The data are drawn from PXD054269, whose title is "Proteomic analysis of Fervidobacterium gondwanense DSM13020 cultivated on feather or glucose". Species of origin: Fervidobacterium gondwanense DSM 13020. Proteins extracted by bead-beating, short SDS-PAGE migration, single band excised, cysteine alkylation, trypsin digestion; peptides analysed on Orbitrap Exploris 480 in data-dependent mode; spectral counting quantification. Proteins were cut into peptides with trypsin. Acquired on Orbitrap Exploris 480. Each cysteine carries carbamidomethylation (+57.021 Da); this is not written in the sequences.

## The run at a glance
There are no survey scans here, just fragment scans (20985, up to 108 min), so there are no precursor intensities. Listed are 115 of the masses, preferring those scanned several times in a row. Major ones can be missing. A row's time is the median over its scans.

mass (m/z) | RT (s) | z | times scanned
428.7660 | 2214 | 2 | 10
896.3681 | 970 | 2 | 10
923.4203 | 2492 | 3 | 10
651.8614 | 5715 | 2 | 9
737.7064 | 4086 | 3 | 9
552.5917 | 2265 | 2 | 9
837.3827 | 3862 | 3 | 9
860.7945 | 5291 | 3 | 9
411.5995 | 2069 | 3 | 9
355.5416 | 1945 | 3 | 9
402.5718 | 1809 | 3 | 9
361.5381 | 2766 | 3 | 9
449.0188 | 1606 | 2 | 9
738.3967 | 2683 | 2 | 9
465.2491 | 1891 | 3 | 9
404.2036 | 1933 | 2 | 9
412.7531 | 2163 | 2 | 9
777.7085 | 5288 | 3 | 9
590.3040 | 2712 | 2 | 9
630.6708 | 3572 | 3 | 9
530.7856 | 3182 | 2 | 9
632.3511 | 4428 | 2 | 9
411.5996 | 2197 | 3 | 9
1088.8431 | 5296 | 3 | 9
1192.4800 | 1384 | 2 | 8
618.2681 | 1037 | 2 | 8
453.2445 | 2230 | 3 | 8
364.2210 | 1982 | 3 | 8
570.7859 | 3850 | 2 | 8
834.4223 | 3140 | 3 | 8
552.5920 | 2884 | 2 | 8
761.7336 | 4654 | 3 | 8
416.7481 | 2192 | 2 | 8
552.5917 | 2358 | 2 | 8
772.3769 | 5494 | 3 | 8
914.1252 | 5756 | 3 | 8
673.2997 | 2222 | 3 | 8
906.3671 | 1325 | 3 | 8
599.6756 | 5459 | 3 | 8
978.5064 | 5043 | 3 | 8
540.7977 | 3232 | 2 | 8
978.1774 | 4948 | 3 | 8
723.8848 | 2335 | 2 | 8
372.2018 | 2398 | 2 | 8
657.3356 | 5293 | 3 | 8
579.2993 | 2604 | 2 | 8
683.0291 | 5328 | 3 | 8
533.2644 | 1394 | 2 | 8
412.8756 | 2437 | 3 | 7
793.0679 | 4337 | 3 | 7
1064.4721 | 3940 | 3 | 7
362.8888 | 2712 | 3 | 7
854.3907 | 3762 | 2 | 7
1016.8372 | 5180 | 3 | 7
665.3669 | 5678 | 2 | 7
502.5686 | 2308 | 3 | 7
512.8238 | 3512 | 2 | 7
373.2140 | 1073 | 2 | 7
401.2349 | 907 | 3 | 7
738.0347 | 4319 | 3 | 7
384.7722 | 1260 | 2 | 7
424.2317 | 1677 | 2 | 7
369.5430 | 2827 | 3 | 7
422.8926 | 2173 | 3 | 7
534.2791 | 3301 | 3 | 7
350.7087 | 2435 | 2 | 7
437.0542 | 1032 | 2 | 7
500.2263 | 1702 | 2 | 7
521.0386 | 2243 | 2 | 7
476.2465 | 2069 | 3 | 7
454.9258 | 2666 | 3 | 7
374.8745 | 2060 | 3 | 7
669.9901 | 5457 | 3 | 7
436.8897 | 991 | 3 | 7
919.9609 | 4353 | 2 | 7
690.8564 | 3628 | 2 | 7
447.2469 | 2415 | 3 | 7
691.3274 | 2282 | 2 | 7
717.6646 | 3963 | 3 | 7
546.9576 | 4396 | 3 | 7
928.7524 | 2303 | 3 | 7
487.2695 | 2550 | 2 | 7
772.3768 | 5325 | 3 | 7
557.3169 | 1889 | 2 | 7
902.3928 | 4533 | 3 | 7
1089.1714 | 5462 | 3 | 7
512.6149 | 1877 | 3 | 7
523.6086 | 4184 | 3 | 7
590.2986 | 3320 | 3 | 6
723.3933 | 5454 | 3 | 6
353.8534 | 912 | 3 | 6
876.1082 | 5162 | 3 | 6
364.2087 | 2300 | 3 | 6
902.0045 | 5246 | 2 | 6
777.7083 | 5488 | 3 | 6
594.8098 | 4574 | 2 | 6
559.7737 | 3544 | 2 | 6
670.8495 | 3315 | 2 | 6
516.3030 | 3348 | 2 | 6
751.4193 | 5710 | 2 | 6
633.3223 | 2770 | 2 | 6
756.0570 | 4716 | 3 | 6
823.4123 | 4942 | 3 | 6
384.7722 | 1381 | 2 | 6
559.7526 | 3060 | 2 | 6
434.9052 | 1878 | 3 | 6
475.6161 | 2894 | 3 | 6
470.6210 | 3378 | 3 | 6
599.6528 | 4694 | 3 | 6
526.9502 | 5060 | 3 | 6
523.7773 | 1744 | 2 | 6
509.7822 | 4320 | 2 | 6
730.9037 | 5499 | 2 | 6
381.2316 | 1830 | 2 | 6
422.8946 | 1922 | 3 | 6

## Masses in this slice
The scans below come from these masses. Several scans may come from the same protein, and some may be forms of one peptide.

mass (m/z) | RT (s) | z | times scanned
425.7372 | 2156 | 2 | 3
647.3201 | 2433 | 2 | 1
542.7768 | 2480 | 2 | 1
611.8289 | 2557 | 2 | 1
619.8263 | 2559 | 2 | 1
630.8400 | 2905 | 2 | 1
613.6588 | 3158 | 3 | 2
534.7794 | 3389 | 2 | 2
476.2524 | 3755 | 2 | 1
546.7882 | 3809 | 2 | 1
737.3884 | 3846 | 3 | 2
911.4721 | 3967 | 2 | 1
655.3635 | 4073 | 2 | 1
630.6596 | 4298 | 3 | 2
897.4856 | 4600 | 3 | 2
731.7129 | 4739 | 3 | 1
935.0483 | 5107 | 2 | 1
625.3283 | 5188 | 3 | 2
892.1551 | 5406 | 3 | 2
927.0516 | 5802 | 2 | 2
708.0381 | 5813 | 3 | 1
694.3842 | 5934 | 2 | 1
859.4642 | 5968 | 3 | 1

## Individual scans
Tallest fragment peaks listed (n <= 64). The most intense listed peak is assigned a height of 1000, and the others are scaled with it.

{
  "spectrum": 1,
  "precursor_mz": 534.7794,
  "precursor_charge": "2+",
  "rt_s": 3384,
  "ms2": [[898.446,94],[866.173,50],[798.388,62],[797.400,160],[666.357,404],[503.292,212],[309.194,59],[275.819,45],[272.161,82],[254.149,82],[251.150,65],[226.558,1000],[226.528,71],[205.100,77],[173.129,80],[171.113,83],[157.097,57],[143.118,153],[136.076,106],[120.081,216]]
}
Matches:
  GLTMYGITGR	90%
Source protein: L-threonine 3-dehydrogenase (SAMN02745226_01148, A0A1M7SQS2)
Ion assignments: 503.292: y5; 666.357: y6 +Y; 797.400: y7 +M; 898.446: y8 +T; 171.113: b2 +GL; 272.161: b3 +T; 254.149: b3-H2O; 143.118: a2; 136.076: immonium Y

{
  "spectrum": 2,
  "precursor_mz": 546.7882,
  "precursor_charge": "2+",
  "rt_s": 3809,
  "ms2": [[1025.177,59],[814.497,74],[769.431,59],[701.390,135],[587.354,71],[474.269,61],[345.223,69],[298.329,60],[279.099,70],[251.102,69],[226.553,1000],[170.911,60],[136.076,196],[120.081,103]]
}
Matches:
  YDINLEIGR	99%
Source protein: Outer membrane protein beta-barrel domain-containing protein (SAMN02745226_01554, A0A1M7T559)
Ion assignments: 345.223: y3 +IGR; 474.269: y4 +E; 587.354: y5 +L; 701.390: y6 +N; 279.099: b2 +YD; 251.102: a2; 136.076: immonium Y

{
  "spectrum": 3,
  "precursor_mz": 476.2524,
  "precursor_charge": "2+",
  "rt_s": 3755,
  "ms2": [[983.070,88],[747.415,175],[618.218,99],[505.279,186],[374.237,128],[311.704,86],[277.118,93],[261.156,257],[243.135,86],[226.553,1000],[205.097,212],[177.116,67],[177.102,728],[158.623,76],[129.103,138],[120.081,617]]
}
Matches:
  GFELMLNK	99%
Source protein: L-threonine 3-dehydrogenase (SAMN02745226_01148, A0A1M7SQS2)
Ion assignments: 261.156: y2 +NK; 374.237: y3 +L; 505.279: y4 +M; 747.415: y6 +EL; 205.097: b2 +GF; 129.103: y1-H2O; 177.102: a2; 243.135: EL internal; 277.118: FE internal; 120.081: immonium F

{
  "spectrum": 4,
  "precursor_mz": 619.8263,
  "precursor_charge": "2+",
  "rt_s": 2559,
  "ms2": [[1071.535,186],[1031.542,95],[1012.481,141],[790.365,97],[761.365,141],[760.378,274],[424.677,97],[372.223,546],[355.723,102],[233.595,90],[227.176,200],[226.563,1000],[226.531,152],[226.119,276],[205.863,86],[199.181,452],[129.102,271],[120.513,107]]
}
Matches:
  IISSGM(+15.99)YVPQK	60%
Source protein: 3-oxoacyl-[acyl-carrier-protein] synthase-3 (SAMN02745226_00636, A0A1M7S7Q4), if the peptide is right
Ion assignments: 372.223: y3 +PQK; 1012.481: y9; 227.176: b2 +II; 129.102: y1-H2O; 199.181: a2

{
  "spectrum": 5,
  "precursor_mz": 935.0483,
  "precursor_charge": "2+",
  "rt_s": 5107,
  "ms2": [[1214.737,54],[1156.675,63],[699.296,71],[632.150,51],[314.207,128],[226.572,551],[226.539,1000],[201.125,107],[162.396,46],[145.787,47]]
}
Matches:
  TVLITGAGPIGLM(+15.99)AIQVAK	60%
Source protein: L-threonine 3-dehydrogenase (SAMN02745226_01148, A0A1M7SQS2), if the peptide is right
Ion assignments: 1156.675: y11; 201.125: b2 +TV; 314.207: b3 +L

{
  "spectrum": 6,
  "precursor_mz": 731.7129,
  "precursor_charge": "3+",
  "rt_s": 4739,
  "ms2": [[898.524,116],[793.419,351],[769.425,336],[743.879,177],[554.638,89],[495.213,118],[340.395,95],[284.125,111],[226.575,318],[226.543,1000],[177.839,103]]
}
Matches:
  (-17.03)-QTAGPGLVMTEVEKPTELGPR	90%
Source protein: L-threonine 3-dehydrogenase (SAMN02745226_01148, A0A1M7SQS2)
Ion assignments: 769.425: y7; 743.879: y13^2+; 793.419: y14^2+ +V; 284.125: b3 +(-17.03)-QTA; 495.213: b6 +GPG

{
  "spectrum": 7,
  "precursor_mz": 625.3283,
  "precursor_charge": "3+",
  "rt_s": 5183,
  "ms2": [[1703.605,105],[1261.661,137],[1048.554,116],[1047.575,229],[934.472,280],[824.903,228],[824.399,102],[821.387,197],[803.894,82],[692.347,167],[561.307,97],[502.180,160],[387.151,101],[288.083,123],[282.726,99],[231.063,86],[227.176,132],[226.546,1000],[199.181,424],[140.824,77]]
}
Matches:
  LLDDGVDVLLEMSGNRK	90%
Source protein: L-threonine 3-dehydrogenase (SAMN02745226_01148, A0A1M7SQS2)
Ion assignments: 561.307: y5; 692.347: y6 +M; 821.387: y7 +E; 934.472: y8 +L; 1261.661: y11 +DVL; 824.399: y15^2+; 227.176: b2 +LL; 199.181: a2; 288.083: DDG internal; 387.151: DDGV internal

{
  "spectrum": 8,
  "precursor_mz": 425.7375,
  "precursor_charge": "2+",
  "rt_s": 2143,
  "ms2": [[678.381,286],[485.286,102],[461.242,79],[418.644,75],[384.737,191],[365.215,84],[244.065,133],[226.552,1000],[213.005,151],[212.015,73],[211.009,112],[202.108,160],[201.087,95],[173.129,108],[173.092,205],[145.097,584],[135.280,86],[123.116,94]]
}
Matches:
  TAAELFAK	35%
Source protein: 3-oxoacyl-[acyl-carrier-protein] reductase (SAMN02745226_00531, A0A1M7S668), if the peptide is right
Ion assignments: 365.215: y3 +FAK; 678.381: y6 +AEL; 173.092: b2 +TA; 145.097: a2; 461.242: AELF internal

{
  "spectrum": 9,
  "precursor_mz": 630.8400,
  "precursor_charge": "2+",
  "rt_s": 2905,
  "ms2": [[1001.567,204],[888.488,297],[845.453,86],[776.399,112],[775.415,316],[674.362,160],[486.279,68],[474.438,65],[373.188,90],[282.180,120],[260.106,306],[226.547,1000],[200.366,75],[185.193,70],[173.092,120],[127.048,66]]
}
Matches:
  VCIITGAGSGIGR	90%
Source protein: 3-oxoacyl-[acyl-carrier-protein] reductase (SAMN02745226_00531, A0A1M7S668)
Ion assignments: 674.362: y8; 775.415: y9 +T; 888.488: y10 +I; 1001.567: y11 +I; 260.106: b2 +VC; 373.188: b3 +I; 486.279: b4 +I

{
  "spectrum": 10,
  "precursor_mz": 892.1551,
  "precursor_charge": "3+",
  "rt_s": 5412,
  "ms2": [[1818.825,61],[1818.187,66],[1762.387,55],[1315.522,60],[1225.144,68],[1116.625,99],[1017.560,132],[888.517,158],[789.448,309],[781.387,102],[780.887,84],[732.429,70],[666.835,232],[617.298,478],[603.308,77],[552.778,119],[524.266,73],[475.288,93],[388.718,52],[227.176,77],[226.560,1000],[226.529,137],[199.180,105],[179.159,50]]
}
Matches:
  IIPPLITGHEMAGEVVEVGSAVTQVK	90%
Source protein: L-threonine 3-dehydrogenase (SAMN02745226_01148, A0A1M7SQS2)
Ion assignments: 475.288: y4; 732.429: y7 +SAV; 789.448: y8 +G; 888.517: y9 +V; 1017.560: y10 +E; 1116.625: y11 +V; 227.176: b2 +II; 199.180: a2

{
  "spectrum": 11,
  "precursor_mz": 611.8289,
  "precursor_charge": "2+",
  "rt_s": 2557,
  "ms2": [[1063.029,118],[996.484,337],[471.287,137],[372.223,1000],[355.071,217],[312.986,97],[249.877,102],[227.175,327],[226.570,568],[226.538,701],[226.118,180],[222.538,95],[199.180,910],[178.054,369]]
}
Matches:
  IISSGMYVPQK	90%
Source protein: 3-oxoacyl-[acyl-carrier-protein] synthase-3 (SAMN02745226_00636, A0A1M7S7Q4)
Ion assignments: 372.223: y3 +PQK; 471.287: y4 +V; 996.484: y9; 227.175: b2 +II; 199.180: a2; 226.118: PQ internal

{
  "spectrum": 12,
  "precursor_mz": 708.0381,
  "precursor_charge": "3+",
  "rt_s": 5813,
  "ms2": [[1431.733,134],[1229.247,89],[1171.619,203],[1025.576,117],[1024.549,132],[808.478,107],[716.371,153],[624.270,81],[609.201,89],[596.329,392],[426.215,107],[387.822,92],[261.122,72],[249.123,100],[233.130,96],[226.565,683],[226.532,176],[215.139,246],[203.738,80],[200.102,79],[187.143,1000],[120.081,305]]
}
Matches:
  TLFTIDPYFSEVIGINHR	90%
Source protein: 3-oxoacyl-[acyl-carrier-protein] synthase-3 (SAMN02745226_00636, A0A1M7S7Q4)
Ion assignments: 426.215: y3 +NHR; 596.329: y5 +GI; 808.478: y7 +VI; 1024.549: y9 +SE; 1171.619: y10 +F; 1431.733: y12 +PY; 716.371: y12^2+; 215.139: b2 +TL; 187.143: a2; 233.130: PY-CO internal; 249.123: FT internal; 261.122: PY internal; 120.081: immonium F

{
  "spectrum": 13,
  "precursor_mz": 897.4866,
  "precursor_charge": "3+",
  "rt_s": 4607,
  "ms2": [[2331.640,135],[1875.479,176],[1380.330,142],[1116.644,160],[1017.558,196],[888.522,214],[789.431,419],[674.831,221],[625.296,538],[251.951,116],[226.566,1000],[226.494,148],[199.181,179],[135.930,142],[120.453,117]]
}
Compared with scan 10, this peptide measures about 15.99 Da heavier. The peaks in common include scan 10's y8, y9, y10 and y11.
Matches:
  IIPPLITGHEM(+15.99)AGEVVEVGSAVTQVK	60%
Source protein: L-threonine 3-dehydrogenase (SAMN02745226_01148, A0A1M7SQS2), if the peptide is right
Ion assignments: 789.431: y8; 888.522: y9 +V; 1017.558: y10 +E; 1116.644: y11 +V; 199.181: a2

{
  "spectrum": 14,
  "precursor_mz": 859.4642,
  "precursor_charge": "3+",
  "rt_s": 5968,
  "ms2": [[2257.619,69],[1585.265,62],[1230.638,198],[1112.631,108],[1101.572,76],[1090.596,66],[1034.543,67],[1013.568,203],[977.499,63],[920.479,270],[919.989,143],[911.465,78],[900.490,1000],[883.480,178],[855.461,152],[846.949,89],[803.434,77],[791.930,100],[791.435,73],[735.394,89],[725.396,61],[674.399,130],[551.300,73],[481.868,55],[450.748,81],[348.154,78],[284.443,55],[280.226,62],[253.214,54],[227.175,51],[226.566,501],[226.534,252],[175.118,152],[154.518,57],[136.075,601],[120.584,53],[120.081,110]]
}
Matches:
  ILGVDTNGIFAEYAVIPETVLWR	90%
Source protein: L-threonine 3-dehydrogenase (SAMN02745226_01148, A0A1M7SQS2)
Ion assignments: 175.118: y1 +R; 674.399: y5; 803.434: y6 +E; 900.490: y7 +P; 450.748: y7^2+; 1013.568: y8 +I; 1112.631: y9 +V; 227.175: b2 +IL; 883.480: b9; 1101.572: b11 +FA; 1230.638: b12 +E; 348.154: FAE internal; 120.081: immonium F; 136.075: immonium Y

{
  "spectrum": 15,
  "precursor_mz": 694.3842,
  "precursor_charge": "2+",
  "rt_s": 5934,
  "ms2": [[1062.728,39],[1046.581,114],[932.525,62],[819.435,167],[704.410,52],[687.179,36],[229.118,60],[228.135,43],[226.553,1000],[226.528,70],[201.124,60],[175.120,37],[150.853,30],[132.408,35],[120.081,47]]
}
Matches:
  IDINIDALLTMR	99%
Source protein: L-threonine 3-dehydrogenase (SAMN02745226_01148, A0A1M7SQS2)
Ion assignments: 175.120: y1 +R; 704.410: y6; 819.435: y7 +D; 932.525: y8 +I; 1046.581: y9 +N; 229.118: b2 +ID; 201.124: a2

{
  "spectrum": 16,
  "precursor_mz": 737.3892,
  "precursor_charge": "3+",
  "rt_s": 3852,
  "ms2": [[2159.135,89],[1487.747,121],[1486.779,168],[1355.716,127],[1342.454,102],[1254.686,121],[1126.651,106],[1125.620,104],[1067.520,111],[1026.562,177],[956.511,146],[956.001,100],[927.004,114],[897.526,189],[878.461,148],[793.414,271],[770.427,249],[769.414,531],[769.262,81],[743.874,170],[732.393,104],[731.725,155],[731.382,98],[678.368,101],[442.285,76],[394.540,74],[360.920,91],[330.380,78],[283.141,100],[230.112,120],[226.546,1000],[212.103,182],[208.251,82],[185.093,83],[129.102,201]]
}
Relative to scan 6, the neutral mass is about 17.03 Da heavier. The peaks in common include that scan's y7, y13^2+ and y14^2+.
Matches:
  QTAGPGLVMTEVEKPTELGPR	99%
Source protein: L-threonine 3-dehydrogenase (SAMN02745226_01148, A0A1M7SQS2)
Ion assignments: 442.285: y4; 769.414: y7 +PTE; 897.526: y8 +K; 1026.562: y9 +E; 1125.620: y10 +V; 1254.686: y11 +E; 1355.716: y12 +T; 678.368: y12^2+; 1486.779: y13 +M; 743.874: y13^2+; 793.414: y14^2+ +V; 878.461: y16^2+ +GL; 927.004: y17^2+ +P; 230.112: b2 +QT; 212.103: b2-H2O; 283.141: b3-H2O; 1067.520: b11-H2O; 731.382: p-H2O^3+; 731.725: p-NH3^3+

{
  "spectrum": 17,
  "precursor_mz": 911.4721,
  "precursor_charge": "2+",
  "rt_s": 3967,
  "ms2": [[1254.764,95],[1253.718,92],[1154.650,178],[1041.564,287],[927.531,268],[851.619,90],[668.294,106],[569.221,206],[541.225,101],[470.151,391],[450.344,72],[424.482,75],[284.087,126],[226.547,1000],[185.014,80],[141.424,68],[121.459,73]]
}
Matches:
  EN(-17.03)GADVVINPAEKDLVR	40%
Source protein: L-threonine 3-dehydrogenase (SAMN02745226_01148, A0A1M7SQS2), if the peptide is right
Ion assignments: 927.531: y8; 1041.564: y9 +N; 1154.650: y10 +I; 1253.718: y11 +V; 284.087: b3 +EN(-17.03)G; 470.151: b5 +AD; 569.221: b6 +V; 668.294: b7 +V; 541.225: a6

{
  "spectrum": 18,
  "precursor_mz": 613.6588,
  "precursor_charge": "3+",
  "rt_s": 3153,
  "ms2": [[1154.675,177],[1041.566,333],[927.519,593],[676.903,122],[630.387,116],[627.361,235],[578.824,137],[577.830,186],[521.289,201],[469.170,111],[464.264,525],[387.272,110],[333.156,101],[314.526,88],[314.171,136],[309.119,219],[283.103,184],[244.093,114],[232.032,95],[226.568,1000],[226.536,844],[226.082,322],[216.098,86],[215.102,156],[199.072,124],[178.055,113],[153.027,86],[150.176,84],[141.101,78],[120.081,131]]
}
Matches:
  ENGADVVINPAEKDLVR	99%
Source protein: L-threonine 3-dehydrogenase (SAMN02745226_01148, A0A1M7SQS2)
Ion assignments: 387.272: y3 +LVR; 630.387: y5 +KD; 927.519: y8 +PAE; 464.264: y8^2+; 1041.566: y9 +N; 521.289: y9^2+; 1154.675: y10 +I; 577.830: y10^2+; 627.361: y11^2+ +V; 676.903: y12^2+ +V; 244.093: b2 +EN; 226.082: b2-H2O; 283.103: b3-H2O; 469.170: b5-H2O; 216.098: a2; 215.102: DV internal; 314.171: DVV internal

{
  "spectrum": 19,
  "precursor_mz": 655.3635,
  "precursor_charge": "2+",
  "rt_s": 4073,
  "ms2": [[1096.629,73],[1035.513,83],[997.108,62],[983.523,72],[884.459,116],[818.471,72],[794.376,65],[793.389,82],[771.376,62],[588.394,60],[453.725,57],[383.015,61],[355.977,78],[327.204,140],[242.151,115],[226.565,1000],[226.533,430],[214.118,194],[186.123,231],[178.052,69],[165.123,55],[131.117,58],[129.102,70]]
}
Matches:
  NVLVIGTYAMTK	90%
Source protein: 3-oxoacyl-[acyl-carrier-protein] synthase-3 (SAMN02745226_00636, A0A1M7S7Q4)
Ion assignments: 771.376: y7; 884.459: y8 +I; 983.523: y9 +V; 214.118: b2 +NV; 327.204: b3 +L; 129.102: y1-H2O; 186.123: a2

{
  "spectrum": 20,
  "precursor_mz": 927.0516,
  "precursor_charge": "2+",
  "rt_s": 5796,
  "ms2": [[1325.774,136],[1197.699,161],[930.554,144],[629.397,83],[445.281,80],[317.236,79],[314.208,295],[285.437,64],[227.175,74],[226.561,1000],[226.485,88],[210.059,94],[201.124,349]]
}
Matches:
  TVLITGAGPIGLMAIQVAK	90%
Source protein: L-threonine 3-dehydrogenase (SAMN02745226_01148, A0A1M7SQS2)
Ion assignments: 445.281: y4; 629.397: y6 +AI; 930.554: y9 +GLM; 1197.699: y12 +GPI; 1325.774: y14 +GA; 201.124: b2 +TV; 314.208: b3 +L; 227.175: LI internal

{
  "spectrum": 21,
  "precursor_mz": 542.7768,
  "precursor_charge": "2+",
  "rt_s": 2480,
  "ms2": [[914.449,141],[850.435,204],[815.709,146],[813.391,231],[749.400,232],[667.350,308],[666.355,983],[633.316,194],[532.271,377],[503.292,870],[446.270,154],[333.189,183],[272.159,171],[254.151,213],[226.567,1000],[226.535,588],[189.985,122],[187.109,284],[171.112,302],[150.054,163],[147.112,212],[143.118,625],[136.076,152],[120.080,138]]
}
Relative to scan 1, the neutral mass is about 15.99 Da heavier. Shared peaks include that scan's b2, b3, y5 and y6. Shifted by that mass: that scan's y7 to 813.391.
Matches:
  GLTM(+15.99)YGITGR	99%
Source protein: L-threonine 3-dehydrogenase (SAMN02745226_01148, A0A1M7SQS2)
Ion assignments: 333.189: y3 +TGR; 446.270: y4 +I; 503.292: y5 +G; 666.355: y6 +Y; 813.391: y7 +M(+15.99); 171.112: b2 +GL; 272.159: b3 +T; 850.435: y8-CH4SO; 254.151: b3-H2O; 143.118: a2; 136.076: immonium Y

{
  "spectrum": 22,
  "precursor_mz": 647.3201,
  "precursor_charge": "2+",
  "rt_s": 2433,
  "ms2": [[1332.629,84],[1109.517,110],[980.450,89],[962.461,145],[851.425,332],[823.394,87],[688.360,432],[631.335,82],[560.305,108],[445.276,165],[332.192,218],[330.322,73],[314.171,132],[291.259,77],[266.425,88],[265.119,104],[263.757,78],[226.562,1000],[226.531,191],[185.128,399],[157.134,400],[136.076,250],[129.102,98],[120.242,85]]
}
Matches:
  LAEEYGADLGGAK	99%
Source protein: Fructose-bisphosphate aldolase (SAMN02745226_01808, A0A1M7TBZ8)
Ion assignments: 332.192: y4; 445.276: y5 +L; 560.305: y6 +D; 631.335: y7 +A; 688.360: y8 +G; 851.425: y9 +Y; 980.450: y10 +E; 1109.517: y11 +E; 185.128: b2 +LA; 314.171: b3 +E; 962.461: b9; 129.102: y1-H2O; 157.134: a2; 136.076: immonium Y

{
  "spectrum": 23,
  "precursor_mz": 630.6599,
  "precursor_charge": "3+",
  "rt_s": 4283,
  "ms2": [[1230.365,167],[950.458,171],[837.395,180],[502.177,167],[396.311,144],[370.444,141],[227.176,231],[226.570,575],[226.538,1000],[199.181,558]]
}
Against scan 7, this peptide measures about 15.99 Da heavier. Shared peaks include that scan's b2. Shifted by that mass: that scan's y7 to 837.395, y8 to 950.458.
Matches:
  LLDDGVDVLLEM(+15.99)SGNRK	60%
Source protein: L-threonine 3-dehydrogenase (SAMN02745226_01148, A0A1M7SQS2), if the peptide is right
Ion assignments: 837.395: y7; 950.458: y8 +L; 227.176: b2 +LL; 199.181: a2

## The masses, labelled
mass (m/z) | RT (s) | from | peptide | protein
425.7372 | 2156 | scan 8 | TAAELFAK (only a guess) | 3-oxoacyl-[acyl-carrier-protein] reductase (A0A1M7S668), if the peptide is right
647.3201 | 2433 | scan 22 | LAEEYGADLGGAK | Fructose-bisphosphate aldolase (A0A1M7TBZ8)
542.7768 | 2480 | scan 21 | GLTM(+15.99)YGITGR | L-threonine 3-dehydrogenase (A0A1M7SQS2)
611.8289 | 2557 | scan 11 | IISSGMYVPQK | 3-oxoacyl-[acyl-carrier-protein] synthase-3 (A0A1M7S7Q4)
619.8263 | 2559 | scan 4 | IISSGM(+15.99)YVPQK (uncertain) | 3-oxoacyl-[acyl-carrier-protein] synthase-3 (A0A1M7S7Q4), if the peptide is right
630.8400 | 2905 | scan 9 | VCIITGAGSGIGR | 3-oxoacyl-[acyl-carrier-protein] reductase (A0A1M7S668)
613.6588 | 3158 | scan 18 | ENGADVVINPAEKDLVR | L-threonine 3-dehydrogenase (A0A1M7SQS2)
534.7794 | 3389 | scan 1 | GLTMYGITGR | L-threonine 3-dehydrogenase (A0A1M7SQS2)
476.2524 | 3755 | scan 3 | GFELMLNK | L-threonine 3-dehydrogenase (A0A1M7SQS2)
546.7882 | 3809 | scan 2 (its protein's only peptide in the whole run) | YDINLEIGR | Outer membrane protein beta-barrel domain-containing protein (A0A1M7T559) (rests on one peptide)
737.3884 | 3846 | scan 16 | QTAGPGLVMTEVEKPTELGPR | L-threonine 3-dehydrogenase (A0A1M7SQS2)
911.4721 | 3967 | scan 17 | EN(-17.03)GADVVINPAEKDLVR (only a guess) | L-threonine 3-dehydrogenase (A0A1M7SQS2), if the peptide is right
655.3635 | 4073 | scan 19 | NVLVIGTYAMTK | 3-oxoacyl-[acyl-carrier-protein] synthase-3 (A0A1M7S7Q4)
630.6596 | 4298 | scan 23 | LLDDGVDVLLEM(+15.99)SGNRK (uncertain) | L-threonine 3-dehydrogenase (A0A1M7SQS2), if the peptide is right
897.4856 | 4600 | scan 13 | IIPPLITGHEM(+15.99)AGEVVEVGSAVTQVK (uncertain) | L-threonine 3-dehydrogenase (A0A1M7SQS2), if the peptide is right
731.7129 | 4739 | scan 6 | (-17.03)-QTAGPGLVMTEVEKPTELGPR | L-threonine 3-dehydrogenase (A0A1M7SQS2)
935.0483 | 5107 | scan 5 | TVLITGAGPIGLM(+15.99)AIQVAK (uncertain) | L-threonine 3-dehydrogenase (A0A1M7SQS2), if the peptide is right
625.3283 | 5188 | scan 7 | LLDDGVDVLLEMSGNRK | L-threonine 3-dehydrogenase (A0A1M7SQS2)
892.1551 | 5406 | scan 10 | IIPPLITGHEMAGEVVEVGSAVTQVK | L-threonine 3-dehydrogenase (A0A1M7SQS2)
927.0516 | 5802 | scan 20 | TVLITGAGPIGLMAIQVAK | L-threonine 3-dehydrogenase (A0A1M7SQS2)
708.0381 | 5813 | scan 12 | TLFTIDPYFSEVIGINHR | 3-oxoacyl-[acyl-carrier-protein] synthase-3 (A0A1M7S7Q4)
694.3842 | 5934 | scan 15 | IDINIDALLTMR | L-threonine 3-dehydrogenase (A0A1M7SQS2)
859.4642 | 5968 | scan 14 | ILGVDTNGIFAEYAVIPETVLWR | L-threonine 3-dehydrogenase (A0A1M7SQS2)

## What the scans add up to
- Scans 1, 3, 6, 7, 10, 14, 15, 16, 18, 20 and 21: 9 peptides of L-threonine 3-dehydrogenase (SAMN02745226_01148, A0A1M7SQS2). These scans cover residues 12-32, 61-86, 118-140, 172-190, 212-228, 233-249, 274-295 and 331-338 of its 348 residues. Scans 5, 13, 17 and 23 may belong here too.
- Scans 11, 12 and 19: 3 peptides of 3-oxoacyl-[acyl-carrier-protein] synthase-3 (SAMN02745226_00636, A0A1M7S7Q4). These scans cover residues 6-16, 27-44 and 137-148 of its 327 residues. Scan 4 may belong here too.